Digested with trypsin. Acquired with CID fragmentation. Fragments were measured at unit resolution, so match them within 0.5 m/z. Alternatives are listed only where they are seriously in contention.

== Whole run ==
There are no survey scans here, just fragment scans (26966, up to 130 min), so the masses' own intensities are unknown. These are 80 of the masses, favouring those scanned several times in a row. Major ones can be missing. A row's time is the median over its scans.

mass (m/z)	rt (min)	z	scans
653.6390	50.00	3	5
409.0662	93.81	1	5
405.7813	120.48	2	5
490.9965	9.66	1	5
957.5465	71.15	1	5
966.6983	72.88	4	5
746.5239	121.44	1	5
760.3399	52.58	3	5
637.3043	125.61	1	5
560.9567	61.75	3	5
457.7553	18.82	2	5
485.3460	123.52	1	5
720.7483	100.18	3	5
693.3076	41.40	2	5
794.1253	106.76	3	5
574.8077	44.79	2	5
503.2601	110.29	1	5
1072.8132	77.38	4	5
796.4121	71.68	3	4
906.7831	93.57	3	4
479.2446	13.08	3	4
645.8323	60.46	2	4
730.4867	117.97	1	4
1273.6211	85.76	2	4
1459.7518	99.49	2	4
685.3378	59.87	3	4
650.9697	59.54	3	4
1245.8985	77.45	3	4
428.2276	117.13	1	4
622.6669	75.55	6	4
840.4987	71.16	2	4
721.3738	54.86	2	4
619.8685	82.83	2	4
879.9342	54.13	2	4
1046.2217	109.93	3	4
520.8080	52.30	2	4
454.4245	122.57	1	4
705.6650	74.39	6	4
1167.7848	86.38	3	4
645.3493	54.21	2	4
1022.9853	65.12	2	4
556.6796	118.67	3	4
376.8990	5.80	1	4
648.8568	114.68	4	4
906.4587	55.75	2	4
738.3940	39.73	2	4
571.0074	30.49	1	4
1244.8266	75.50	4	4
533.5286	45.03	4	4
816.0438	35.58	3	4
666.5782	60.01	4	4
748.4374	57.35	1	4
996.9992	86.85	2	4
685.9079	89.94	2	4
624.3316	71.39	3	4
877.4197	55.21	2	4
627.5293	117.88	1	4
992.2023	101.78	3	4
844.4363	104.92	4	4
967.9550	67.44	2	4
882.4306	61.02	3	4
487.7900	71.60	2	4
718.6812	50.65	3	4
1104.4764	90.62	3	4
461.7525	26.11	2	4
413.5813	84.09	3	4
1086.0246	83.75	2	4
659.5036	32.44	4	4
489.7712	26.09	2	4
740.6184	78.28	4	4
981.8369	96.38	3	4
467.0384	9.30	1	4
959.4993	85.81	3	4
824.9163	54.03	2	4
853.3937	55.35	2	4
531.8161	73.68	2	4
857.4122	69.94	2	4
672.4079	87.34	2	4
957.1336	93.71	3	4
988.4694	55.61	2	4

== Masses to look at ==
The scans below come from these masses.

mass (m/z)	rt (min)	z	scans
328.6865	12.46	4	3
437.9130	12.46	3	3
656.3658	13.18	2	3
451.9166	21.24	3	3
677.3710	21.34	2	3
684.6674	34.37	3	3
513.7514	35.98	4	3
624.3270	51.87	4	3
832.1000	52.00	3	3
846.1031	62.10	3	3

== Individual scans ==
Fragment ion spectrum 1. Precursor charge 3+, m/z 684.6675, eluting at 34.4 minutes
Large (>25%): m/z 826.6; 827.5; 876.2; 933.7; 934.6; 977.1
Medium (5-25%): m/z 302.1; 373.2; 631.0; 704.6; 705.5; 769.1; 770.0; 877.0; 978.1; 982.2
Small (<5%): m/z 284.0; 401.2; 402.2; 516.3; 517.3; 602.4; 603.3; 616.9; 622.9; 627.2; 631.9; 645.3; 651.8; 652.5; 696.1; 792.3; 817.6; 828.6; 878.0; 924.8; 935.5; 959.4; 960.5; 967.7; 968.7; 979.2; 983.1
Peptide call: VSDVDEFGSVEAQEEKKR (confidence 0.99)
Identified fragments:
- 602.4: y10 2+
- 631.0: y11 2+
- 704.6: y12 2+
- 769.1: y13 2+
- 826.6: y14 2+
- 876.2: y15 2+
- 933.7: y16 2+
- 977.1: y17 2+
- 302.1: b3
- 401.2: b4
- 516.3: b5
- 645.3: b6
- 373.2: y9 3+ or a4
- 402.2: b4 13C
- 517.3: b5 13C

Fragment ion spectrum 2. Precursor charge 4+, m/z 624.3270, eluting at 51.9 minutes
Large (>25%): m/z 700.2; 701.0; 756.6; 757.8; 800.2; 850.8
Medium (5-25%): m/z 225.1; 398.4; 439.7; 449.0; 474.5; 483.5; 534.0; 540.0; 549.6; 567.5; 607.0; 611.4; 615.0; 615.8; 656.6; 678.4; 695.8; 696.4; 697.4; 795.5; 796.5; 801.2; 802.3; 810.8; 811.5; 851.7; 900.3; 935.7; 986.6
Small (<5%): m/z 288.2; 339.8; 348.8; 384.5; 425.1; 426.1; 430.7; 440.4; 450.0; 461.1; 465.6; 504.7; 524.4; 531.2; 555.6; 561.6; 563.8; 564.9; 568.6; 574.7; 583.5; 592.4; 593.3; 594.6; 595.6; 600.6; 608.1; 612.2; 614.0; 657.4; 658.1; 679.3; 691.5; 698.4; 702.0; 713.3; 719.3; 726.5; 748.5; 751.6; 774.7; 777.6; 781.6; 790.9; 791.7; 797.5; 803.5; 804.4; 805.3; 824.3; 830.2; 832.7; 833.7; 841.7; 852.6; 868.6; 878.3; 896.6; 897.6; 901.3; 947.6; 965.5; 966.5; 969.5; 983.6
Peptide call: SHDALTAVTSLSVDKTSGEK[Acetyl]HLR (confidence 0.95)
Identified fragments:
- 288.2: y2
- 969.5: y8
- 607.0: y10 2+
- 656.6: y11 2+
- 700.2: y12 2+
- 756.6: y13 2+
- 800.2: y14 2+
- 850.8: y15 2+
- 567.5: y15 3+
- 225.1: b2
- 524.4: b5
- 696.4: b7
- 795.5: b8
- 896.6: b9
- 449.0: b9 2+
- 983.6: b10
- 697.4: b7 13C
- 796.5: b8 13C

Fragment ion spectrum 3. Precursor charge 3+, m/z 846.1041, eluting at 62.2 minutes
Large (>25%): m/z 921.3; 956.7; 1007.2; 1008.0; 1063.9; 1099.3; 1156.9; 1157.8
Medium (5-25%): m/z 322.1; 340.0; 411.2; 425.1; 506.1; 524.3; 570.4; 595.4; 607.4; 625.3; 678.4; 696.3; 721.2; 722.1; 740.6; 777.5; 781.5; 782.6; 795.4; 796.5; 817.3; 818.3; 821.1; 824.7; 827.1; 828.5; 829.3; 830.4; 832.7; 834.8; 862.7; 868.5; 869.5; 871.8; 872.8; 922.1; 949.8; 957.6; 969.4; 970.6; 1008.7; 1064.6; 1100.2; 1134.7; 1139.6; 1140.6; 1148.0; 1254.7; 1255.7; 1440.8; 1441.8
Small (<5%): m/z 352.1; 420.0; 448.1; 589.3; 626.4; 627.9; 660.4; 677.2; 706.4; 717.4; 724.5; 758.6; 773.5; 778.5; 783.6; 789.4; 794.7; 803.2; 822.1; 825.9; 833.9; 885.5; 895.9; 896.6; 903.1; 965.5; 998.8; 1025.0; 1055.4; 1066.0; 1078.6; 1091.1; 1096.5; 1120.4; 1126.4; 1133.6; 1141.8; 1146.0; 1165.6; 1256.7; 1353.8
Against scan 2, this peptide measures about 42.01 Da heavier. The peaks in common include that scan's b5, b7 and b8. Shifted by that mass, divided by the ion's charge: scan 2's y12 2+ to 721.2, y14 2+ to 821.1, y15 2+ to 871.8.
Peptide call: SHDALTAVTSLSVDK[Acetyl]TSGEK[Acetyl]HLR (confidence 0.90)
Identified fragments:
- 595.4: y4
- 724.5: y5
- 781.5: y6
- 868.5: y7
- 1139.6: y9
- 1254.7: y10
- 1353.8: y11
- 1440.8: y12
- 721.2: y12 2+
- 821.1: y14 2+
- 871.8: y15 2+
- 921.3: y16 2+
- 956.7: y17 2+
- 1007.2: y18 2+
- 1063.9: y19 2+
- 1099.3: y20 2+
- 1156.9: y21 2+
- 817.3: y22 3+
- 411.2: b4
- 524.3: b5
- 625.3: b6
- 696.3: b7
- 795.4: b8
- 1096.5: b11
- 834.8: b16 2+
- 706.4: y5-H2O
- 607.4: b6-H2O
- 678.4: b7-H2O
- 965.5: b10-H2O
- 1165.6: b12-H2O
- 626.4: b6 13C
- 782.6: y6 13C
- 796.5: b8 13C
- 1140.6: y9 13C
- 1255.7: y10 13C
- 1441.8: y12 13C

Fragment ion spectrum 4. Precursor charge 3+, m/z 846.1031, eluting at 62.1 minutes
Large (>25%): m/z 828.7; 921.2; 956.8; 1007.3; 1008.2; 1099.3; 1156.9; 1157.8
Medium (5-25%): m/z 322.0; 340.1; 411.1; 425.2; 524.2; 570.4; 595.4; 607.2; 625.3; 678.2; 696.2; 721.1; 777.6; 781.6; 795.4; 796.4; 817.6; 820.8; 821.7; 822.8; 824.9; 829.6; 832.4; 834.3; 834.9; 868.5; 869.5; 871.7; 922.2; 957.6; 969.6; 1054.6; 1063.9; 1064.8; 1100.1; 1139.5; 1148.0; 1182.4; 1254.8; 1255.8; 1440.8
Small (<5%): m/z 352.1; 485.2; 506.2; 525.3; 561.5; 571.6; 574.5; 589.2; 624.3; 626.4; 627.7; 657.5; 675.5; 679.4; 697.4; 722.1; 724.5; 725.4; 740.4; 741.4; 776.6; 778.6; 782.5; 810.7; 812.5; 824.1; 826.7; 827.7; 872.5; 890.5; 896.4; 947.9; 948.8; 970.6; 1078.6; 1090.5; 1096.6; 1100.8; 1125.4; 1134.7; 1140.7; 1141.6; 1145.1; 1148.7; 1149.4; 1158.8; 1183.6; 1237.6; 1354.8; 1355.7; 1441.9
Same precursor as scan 3 and at about the same time. Shared peaks include scan 3's y15 2+, y16 2+, y17 2+, y18 2+, y19 2+, y20 2+, y21 2+ and y22 3+.
Peptide call: SHDALTAVTSLSVDK[Acetyl]TSGEK[Acetyl]HLR (confidence 0.90)
Identified fragments:
- 425.2: y3
- 595.4: y4
- 724.5: y5
- 781.6: y6
- 868.5: y7
- 969.6: y8
- 1139.5: y9
- 1254.8: y10
- 1440.8: y12
- 721.1: y12 2+
- 871.7: y15 2+
- 921.2: y16 2+
- 956.8: y17 2+
- 1007.3: y18 2+
- 1063.9: y19 2+
- 1099.3: y20 2+
- 1156.9: y21 2+
- 817.6: y22 3+
- 340.1: b3
- 411.1: b4
- 524.2: b5
- 625.3: b6
- 696.2: b7
- 795.4: b8
- 896.4: b9
- 1096.6: b11
- 834.9: b16 2+
- 506.2: b5-H2O
- 1148.0: y21-H2O 2+ or y21-NH3 2+
- 525.3: b5 13C
- 626.4: b6 13C
- 782.5: y6 13C
- 796.4: b8 13C
- 869.5: y7 13C
- 970.6: y8 13C
- 1140.7: y9 13C
- 1255.8: y10 13C
- 1441.9: y12 13C

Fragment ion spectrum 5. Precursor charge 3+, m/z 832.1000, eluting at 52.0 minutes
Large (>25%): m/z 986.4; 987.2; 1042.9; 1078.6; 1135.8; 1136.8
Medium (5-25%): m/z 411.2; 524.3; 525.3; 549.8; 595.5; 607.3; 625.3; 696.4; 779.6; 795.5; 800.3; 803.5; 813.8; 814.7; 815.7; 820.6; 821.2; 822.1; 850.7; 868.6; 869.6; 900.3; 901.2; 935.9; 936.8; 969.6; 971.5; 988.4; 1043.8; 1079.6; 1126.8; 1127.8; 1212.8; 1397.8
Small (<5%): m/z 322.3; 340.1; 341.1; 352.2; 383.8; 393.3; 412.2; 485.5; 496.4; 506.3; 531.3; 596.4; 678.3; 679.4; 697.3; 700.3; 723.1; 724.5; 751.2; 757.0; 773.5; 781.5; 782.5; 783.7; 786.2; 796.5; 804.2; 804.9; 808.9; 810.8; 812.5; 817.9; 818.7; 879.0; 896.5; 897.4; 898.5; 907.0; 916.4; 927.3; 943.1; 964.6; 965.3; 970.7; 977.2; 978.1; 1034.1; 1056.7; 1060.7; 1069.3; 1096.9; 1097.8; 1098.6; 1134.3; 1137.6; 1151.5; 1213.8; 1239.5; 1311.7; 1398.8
Same neutral mass as scan 2, in a different charge state and at about the same time. Shared peaks include scan 2's b5, b7, b8, b9, y8 and y15 2+.
Peptide call: SHDALTAVTSLSVDKTSGEK[Acetyl]HLR (confidence 0.98)
Identified fragments:
- 595.5: y4
- 724.5: y5
- 781.5: y6
- 868.6: y7
- 969.6: y8
- 1097.8: y9
- 1212.8: y10
- 1311.7: y11
- 850.7: y15 2+
- 900.3: y16 2+
- 935.9: y17 2+
- 986.4: y18 2+
- 1042.9: y19 2+
- 1135.8: y21 2+
- 803.5: y22 3+
- 340.1: b3
- 411.2: b4
- 524.3: b5
- 625.3: b6
- 696.4: b7
- 795.5: b8
- 896.5: b9
- 1397.8: b14
- 1126.8: y21-H2O 2+
- 506.3: b5-H2O
- 412.2: b4 13C
- 596.4: y4 13C
- 697.3: b7 13C
- 796.5: b8 13C
- 869.6: y7 13C
- 897.4: b9 13C
- 970.7: y8 13C
- 1213.8: y10 13C

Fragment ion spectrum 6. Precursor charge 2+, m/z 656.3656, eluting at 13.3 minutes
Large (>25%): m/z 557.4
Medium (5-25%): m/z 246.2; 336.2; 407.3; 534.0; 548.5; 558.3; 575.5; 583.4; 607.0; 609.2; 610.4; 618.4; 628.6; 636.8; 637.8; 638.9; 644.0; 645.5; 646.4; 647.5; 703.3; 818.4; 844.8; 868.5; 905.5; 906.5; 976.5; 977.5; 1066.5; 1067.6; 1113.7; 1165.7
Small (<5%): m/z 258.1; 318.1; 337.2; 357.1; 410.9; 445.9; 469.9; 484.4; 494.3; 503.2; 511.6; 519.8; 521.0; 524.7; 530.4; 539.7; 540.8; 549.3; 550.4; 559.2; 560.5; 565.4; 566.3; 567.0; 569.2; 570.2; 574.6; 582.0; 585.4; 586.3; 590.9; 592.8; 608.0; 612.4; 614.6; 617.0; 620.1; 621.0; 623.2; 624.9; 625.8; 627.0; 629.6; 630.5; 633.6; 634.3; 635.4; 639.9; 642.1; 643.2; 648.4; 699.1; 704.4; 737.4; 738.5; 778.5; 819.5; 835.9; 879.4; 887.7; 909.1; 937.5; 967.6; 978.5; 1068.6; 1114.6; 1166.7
Peptide call: VVHASDKTVEVK (confidence 0.99)
Identified fragments:
- 246.2: y2
- 703.3: y6
- 818.4: y7
- 905.5: y8
- 976.5: y9
- 557.4: y10 2+
- 336.2: b3
- 407.3: b4
- 494.3: b5
- 609.2: b6
- 737.4: b7
- 937.5: b9
- 1066.5: b10
- 1165.7: b11
- 583.4: b11 2+
- 548.5: y10-H2O 2+
- 318.1: b3-H2O
- 647.5: precursor-H2O 2+
- 704.4: y6 13C
- 738.5: b7 13C
- 819.5: y7 13C
- 906.5: y8 13C
- 977.5: y9 13C
- 1067.6: b10 13C
- 1166.7: b11 13C

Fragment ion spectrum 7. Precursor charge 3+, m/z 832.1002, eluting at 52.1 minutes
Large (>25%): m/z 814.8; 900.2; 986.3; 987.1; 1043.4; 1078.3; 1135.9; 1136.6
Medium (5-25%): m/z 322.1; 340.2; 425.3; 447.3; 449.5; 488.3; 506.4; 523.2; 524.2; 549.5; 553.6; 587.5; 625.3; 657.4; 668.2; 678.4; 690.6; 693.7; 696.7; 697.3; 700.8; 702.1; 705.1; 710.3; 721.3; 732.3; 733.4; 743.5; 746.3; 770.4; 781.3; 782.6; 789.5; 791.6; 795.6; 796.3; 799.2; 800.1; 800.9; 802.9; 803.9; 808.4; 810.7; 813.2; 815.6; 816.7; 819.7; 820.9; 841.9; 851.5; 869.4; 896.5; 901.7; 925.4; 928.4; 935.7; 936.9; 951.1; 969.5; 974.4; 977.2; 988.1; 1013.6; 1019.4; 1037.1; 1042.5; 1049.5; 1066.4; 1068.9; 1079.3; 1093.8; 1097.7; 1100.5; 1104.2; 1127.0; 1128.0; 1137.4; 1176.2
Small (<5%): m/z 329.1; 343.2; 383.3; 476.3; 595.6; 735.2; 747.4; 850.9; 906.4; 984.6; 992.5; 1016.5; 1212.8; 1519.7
The same neutral mass as scan 2, in a different charge state and at about the same time. Recurring here: scan 2's b5, b8, b9 and y8.
Peptide call: SHDALTAVTSLSVDKTSGEK[Acetyl]HLR (confidence 0.80); else SHDALTAVTSLSVDK[Acetyl]TSGEKHLR (confidence 0.15)
Identified fragments for the leading candidate:
- 425.3: y3
- 969.5: y8
- 1097.7: y9
- 900.2: y16 2+
- 935.7: y17 2+
- 986.3: y18 2+
- 1042.5: y19 2+
- 1078.3: y20 2+
- 1135.9: y21 2+
- 340.2: b3
- 524.2: b5
- 625.3: b6
- 795.6: b8
- 896.5: b9
- 1104.2: b21 2+
- 322.1: b3-H2O
- 678.4: b7-H2O

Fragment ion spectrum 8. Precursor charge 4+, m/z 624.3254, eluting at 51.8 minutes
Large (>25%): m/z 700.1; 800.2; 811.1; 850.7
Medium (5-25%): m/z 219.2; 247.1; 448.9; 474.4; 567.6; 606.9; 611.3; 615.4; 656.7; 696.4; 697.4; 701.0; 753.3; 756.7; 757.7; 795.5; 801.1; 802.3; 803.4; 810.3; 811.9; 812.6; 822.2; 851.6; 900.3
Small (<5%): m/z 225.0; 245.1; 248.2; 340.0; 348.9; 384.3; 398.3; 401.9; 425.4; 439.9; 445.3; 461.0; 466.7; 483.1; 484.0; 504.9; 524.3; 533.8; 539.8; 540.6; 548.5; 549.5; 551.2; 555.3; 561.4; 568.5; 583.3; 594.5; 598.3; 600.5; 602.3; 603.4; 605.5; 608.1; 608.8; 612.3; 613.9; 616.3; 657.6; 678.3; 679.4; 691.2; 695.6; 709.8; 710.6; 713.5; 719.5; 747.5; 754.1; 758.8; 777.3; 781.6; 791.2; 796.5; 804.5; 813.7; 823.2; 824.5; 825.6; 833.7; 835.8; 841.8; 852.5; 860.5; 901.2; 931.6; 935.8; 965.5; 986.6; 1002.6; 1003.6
The same neutral mass as scan 5, in a different charge state and at about the same time. Shared peaks include that scan's b5, b7, b8 and y15 2+.
Peptide call: SHDALTAVTSLSVDKTSGEK[Acetyl]HLR (confidence 0.60); else SHDALTAVTSLSVDK[Acetyl]TSGEKHLR (confidence 0.40)
Identified fragments for the leading candidate:
- 425.4: y3
- 606.9: y10 2+
- 656.7: y11 2+
- 700.1: y12 2+
- 756.7: y13 2+
- 800.2: y14 2+
- 850.7: y15 2+
- 567.6: y15 3+
- 757.7: y21 3+
- 225.0: b2
- 524.3: b5
- 696.4: b7
- 795.5: b8
- 697.4: b7 13C
- 796.5: b8 13C

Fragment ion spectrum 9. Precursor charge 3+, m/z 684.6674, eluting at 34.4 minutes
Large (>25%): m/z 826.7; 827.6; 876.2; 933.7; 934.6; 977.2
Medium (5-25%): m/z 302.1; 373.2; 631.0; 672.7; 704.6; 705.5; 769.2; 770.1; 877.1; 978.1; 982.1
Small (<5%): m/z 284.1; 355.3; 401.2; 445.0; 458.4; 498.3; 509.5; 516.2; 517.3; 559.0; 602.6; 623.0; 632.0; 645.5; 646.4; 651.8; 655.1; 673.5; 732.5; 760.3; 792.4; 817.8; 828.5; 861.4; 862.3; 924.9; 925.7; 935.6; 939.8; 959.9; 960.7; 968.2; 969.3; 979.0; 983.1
The same precursor as scan 1 and at about the same time. Recurring here: scan 1's y10 2+, y11 2+, y12 2+, y13 2+, y14 2+, y15 2+, y16 2+ and y17 2+.
Peptide call: VSDVDEFGSVEAQEEKKR (confidence 0.99)
Identified fragments:
- 602.6: y10 2+
- 631.0: y11 2+
- 704.6: y12 2+
- 769.2: y13 2+
- 826.7: y14 2+
- 876.2: y15 2+
- 933.7: y16 2+
- 977.2: y17 2+
- 651.8: y17 3+
- 302.1: b3
- 401.2: b4
- 516.2: b5
- 284.1: b3-H2O
- 673.5: b13-H2O 2+

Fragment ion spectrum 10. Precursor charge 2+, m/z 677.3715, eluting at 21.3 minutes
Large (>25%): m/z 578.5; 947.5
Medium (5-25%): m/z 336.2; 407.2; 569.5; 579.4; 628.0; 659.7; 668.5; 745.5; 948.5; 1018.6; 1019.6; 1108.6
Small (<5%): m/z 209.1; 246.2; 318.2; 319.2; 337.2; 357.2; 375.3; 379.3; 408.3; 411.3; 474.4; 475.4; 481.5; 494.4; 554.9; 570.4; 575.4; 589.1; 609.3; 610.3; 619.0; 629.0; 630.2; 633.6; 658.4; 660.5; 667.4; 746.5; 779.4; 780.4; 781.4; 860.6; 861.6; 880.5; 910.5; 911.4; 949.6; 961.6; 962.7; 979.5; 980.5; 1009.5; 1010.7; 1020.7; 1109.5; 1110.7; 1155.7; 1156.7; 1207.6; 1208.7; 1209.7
Relative to scan 6, this peptide measures about 42.01 Da heavier. Shared peaks include scan 6's b3, b4, b5, b6 and y2. Shifted by that mass: scan 6's b7 to 779.4, b9 to 979.5, b10 to 1108.6, b11 to 1207.6, y6 to 745.5.
Peptide call: VVHASDK[Acetyl]TVEVK (confidence 0.99)
Identified fragments:
- 246.2: y2
- 375.3: y3
- 575.4: y5
- 745.5: y6
- 860.6: y7
- 947.5: y8
- 1018.6: y9
- 1155.7: y10
- 578.5: y10 2+
- 628.0: y11 2+
- 336.2: b3
- 407.2: b4
- 494.4: b5
- 609.3: b6
- 779.4: b7
- 880.5: b8
- 979.5: b9
- 1108.6: b10
- 1207.6: b11
- 357.2: y3-H2O
- 569.5: y10-H2O 2+
- 318.2: b3-H2O
- 961.6: b9-H2O
- 668.5: precursor-H2O 2+
- 408.3: b4 13C
- 610.3: b6 13C
- 746.5: y6 13C
- 780.4: b7 13C
- 861.6: y7 13C
- 948.5: y8 13C
- 980.5: b9 13C
- 1019.6: y9 13C
- 1109.5: b10 13C
- 1156.7: y10 13C
- 1208.7: b11 13C

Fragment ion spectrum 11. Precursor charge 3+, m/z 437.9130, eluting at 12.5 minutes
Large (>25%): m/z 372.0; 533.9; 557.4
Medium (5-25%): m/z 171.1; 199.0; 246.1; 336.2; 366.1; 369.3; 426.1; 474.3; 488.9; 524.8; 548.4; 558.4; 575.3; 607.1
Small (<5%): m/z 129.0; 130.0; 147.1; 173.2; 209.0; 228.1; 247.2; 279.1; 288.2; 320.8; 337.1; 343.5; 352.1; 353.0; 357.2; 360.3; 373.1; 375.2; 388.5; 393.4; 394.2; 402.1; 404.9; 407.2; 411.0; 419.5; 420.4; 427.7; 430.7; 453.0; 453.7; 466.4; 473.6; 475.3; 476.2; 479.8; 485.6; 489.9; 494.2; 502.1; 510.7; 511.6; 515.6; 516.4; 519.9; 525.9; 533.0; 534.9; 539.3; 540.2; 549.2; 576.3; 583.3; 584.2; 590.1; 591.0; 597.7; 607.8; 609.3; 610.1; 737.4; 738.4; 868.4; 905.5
The same neutral mass as scan 6, at another charge. Recurring here: that scan's b3, b6, b7, y2 and y10 2+.
Peptide call: VVHASDKTVEVK (confidence 0.99)
Identified fragments:
- 246.1: y2
- 375.2: y3
- 474.3: y4
- 575.3: y5
- 288.2: y5 2+
- 352.1: y6 2+
- 488.9: y9 2+
- 557.4: y10 2+
- 372.0: y10 3+
- 607.1: y11 2+
- 199.0: b2
- 336.2: b3
- 609.3: b6
- 737.4: b7
- 369.3: b7 2+
- 533.9: b10 2+
- 228.1: y2-H2O
- 357.2: y3-H2O
- 548.4: y10-H2O 2+
- 524.8: b10-H2O 2+
- 171.1: a2
- 576.3: y5 13C
- 610.1: b6 13C
- 738.4: b7 13C

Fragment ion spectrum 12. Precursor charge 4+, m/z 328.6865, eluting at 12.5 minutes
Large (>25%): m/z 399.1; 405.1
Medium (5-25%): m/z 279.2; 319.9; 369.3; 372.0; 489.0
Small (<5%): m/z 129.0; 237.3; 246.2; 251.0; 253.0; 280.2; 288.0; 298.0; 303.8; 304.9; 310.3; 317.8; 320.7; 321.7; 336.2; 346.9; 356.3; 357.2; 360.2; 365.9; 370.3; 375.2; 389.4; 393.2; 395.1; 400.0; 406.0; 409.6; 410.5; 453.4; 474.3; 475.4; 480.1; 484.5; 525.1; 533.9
Same neutral mass as scan 11, in a different charge state and at about the same time. Shared peaks include scan 11's b3, b7 2+, b10 2+, y2, y4, y9 2+ and y10 3+.
Peptide call: VVHASDKTVEVK (confidence 0.99)
Identified fragments:
- 246.2: y2
- 474.3: y4
- 453.4: y8 2+
- 489.0: y9 2+
- 372.0: y10 3+
- 405.1: y11 3+
- 336.2: b3
- 369.3: b7 2+
- 533.9: b10 2+
- 357.2: y3-H2O
- 399.1: y11-H2O 3+

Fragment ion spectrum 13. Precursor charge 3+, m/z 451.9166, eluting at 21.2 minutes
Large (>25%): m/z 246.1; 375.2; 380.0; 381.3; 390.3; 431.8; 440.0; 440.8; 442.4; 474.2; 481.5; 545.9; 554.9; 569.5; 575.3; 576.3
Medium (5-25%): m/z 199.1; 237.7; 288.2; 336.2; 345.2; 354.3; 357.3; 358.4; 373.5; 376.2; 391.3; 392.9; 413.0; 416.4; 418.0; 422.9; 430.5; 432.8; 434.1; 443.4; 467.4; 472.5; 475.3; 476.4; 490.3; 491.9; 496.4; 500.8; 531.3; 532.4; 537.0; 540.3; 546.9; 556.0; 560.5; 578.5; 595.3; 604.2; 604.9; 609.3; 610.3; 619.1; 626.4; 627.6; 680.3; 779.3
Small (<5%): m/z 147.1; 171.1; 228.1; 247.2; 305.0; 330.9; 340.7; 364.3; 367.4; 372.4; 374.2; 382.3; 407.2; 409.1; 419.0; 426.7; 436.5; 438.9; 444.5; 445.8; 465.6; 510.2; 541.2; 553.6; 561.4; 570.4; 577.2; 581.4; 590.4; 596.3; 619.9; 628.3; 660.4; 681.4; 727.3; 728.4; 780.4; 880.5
The same neutral mass as scan 10, in a different charge state and at about the same time. The peaks in common include scan 10's b3, b4, b6, b7, y2, y3, y5 and y10 2+.
Peptide call: VVHASDK[Acetyl]TVEVK (confidence 0.99)
Identified fragments:
- 147.1: y1
- 246.1: y2
- 375.2: y3
- 474.2: y4
- 575.3: y5
- 373.5: y6 2+
- 578.5: y10 2+
- 199.1: b2
- 336.2: b3
- 407.2: b4
- 609.3: b6
- 779.3: b7
- 390.3: b7 2+
- 490.3: b9 2+
- 554.9: b10 2+
- 604.2: b11 2+
- 228.1: y2-H2O
- 500.8: y9-H2O 2+
- 381.3: b7-H2O 2+
- 431.8: b8-H2O 2+
- 545.9: b10-H2O 2+
- 595.3: b11-H2O 2+
- 171.1: a2
- 475.3: y4 13C
- 576.3: y5 13C
- 610.3: b6 13C
- 780.4: b7 13C

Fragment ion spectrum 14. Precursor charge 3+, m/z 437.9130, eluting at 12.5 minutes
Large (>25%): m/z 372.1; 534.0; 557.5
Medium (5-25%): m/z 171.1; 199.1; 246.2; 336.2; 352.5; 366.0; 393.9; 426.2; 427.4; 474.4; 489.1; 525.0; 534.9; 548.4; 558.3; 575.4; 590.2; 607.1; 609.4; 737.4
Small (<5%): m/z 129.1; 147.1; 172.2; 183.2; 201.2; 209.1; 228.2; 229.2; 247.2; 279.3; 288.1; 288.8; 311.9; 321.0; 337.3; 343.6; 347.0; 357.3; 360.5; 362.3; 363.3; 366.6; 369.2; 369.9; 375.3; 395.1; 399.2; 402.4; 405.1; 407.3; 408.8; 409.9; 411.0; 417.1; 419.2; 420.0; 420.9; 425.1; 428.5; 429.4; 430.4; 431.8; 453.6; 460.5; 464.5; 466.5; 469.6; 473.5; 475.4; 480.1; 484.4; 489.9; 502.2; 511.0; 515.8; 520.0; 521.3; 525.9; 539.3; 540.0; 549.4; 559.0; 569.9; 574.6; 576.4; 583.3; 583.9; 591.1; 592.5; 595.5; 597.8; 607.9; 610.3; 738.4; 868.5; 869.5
Same precursor as scan 11 and at about the same time. Recurring here: that scan's y2, y3, y4, y5, y9 2+, y10 2+, y10 3+ and y11 2+.
Peptide call: VVHASDKTVEVK (confidence 0.99)
Identified fragments:
- 246.2: y2
- 375.3: y3
- 474.4: y4
- 575.4: y5
- 489.1: y9 2+
- 557.5: y10 2+
- 372.1: y10 3+
- 607.1: y11 2+
- 336.2: b3
- 407.3: b4
- 609.4: b6
- 737.4: b7
- 369.2: b7 2+
- 534.0: b10 2+
- 228.2: y2-H2O
- 548.4: y10-H2O 2+
- 366.0: y10-H2O 3+
- 525.0: b10-H2O 2+
- 171.1: a2
- 576.4: y5 13C
- 610.3: b6 13C
- 738.4: b7 13C

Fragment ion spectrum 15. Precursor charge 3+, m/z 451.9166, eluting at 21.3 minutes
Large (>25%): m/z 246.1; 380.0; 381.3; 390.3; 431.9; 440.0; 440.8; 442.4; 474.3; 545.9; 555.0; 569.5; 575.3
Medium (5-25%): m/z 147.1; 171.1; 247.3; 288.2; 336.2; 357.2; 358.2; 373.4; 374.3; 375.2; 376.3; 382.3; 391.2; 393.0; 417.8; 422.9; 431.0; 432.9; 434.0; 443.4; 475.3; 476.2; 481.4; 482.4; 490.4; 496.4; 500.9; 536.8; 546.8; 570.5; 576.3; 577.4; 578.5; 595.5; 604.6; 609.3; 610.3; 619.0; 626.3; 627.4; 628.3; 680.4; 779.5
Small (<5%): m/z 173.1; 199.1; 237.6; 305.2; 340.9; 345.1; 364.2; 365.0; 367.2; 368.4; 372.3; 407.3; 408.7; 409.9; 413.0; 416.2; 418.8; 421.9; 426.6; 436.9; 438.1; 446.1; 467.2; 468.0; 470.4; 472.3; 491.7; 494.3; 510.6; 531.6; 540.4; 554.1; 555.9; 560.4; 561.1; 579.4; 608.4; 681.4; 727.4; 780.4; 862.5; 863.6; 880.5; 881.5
Same precursor as scan 13 and at about the same time. Shared peaks include that scan's b10 2+, y1, y2, y3, y4, y5, y6 2+ and y10 2+.
Peptide call: VVHASDK[Acetyl]TVEVK (confidence 0.99)
Identified fragments:
- 147.1: y1
- 246.1: y2
- 375.2: y3
- 474.3: y4
- 575.3: y5
- 373.4: y6 2+
- 578.5: y10 2+
- 199.1: b2
- 336.2: b3
- 407.3: b4
- 494.3: b5
- 609.3: b6
- 779.5: b7
- 390.3: b7 2+
- 880.5: b8
- 490.4: b9 2+
- 555.0: b10 2+
- 500.9: y9-H2O 2+
- 619.0: y11-H2O 2+
- 381.3: b7-H2O 2+
- 431.9: b8-H2O 2+
- 481.4: b9-H2O 2+
- 545.9: b10-H2O 2+
- 595.5: b11-H2O 2+
- 288.2: y5 2+ or b8-H2O 3+
- 475.3: y4 13C
- 576.3: y5 13C
- 780.4: b7 13C
- 881.5: b8 13C

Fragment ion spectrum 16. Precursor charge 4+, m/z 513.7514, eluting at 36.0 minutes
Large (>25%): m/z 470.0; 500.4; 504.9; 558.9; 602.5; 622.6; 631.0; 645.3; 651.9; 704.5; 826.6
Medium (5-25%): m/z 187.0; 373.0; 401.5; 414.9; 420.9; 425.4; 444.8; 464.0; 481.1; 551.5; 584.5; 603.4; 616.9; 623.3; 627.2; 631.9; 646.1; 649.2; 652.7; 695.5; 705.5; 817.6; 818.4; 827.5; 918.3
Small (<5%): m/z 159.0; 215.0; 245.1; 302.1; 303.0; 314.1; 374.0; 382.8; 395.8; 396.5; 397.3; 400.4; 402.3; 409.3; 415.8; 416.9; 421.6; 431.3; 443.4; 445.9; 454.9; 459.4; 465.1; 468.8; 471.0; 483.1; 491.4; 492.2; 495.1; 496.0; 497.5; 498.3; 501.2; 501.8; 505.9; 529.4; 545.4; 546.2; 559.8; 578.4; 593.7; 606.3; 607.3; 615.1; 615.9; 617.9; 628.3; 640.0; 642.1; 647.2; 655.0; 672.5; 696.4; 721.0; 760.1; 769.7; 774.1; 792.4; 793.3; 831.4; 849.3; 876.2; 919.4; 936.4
Same neutral mass as scan 9, in a different charge state, but 2 min later. The peaks in common include that scan's b3, y10 2+, y11 2+, y12 2+, y14 2+ and y17 3+.
Peptide call: VSDVDEFGSVEAQEEKKR (confidence 0.99)
Identified fragments:
- 817.6: y6
- 444.8: y7 2+
- 558.9: y9 2+
- 602.5: y10 2+
- 631.0: y11 2+
- 704.5: y12 2+
- 470.0: y12 3+
- 826.6: y14 2+
- 551.5: y14 3+
- 584.5: y15 3+
- 651.9: y17 3+
- 187.0: b2
- 302.1: b3
- 645.3: b6
- 792.4: b7
- 849.3: b8
- 425.4: b8 2+
- 936.4: b9
- 695.5: y12-H2O 2+
- 793.3: b7 13C
- 818.4: y6 13C

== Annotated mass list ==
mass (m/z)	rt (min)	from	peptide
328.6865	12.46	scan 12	VVHASDKTVEVK
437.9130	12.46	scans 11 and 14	VVHASDKTVEVK
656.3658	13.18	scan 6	VVHASDKTVEVK
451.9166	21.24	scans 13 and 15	VVHASDK[Acetyl]TVEVK
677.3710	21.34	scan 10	VVHASDK[Acetyl]TVEVK
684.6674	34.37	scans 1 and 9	VSDVDEFGSVEAQEEKKR
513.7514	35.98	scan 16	VSDVDEFGSVEAQEEKKR
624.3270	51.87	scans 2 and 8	SHDALTAVTSLSVDKTSGEK[Acetyl]HLR
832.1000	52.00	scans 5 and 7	SHDALTAVTSLSVDKTSGEK[Acetyl]HLR
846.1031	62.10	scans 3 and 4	SHDALTAVTSLSVDK[Acetyl]TSGEK[Acetyl]HLR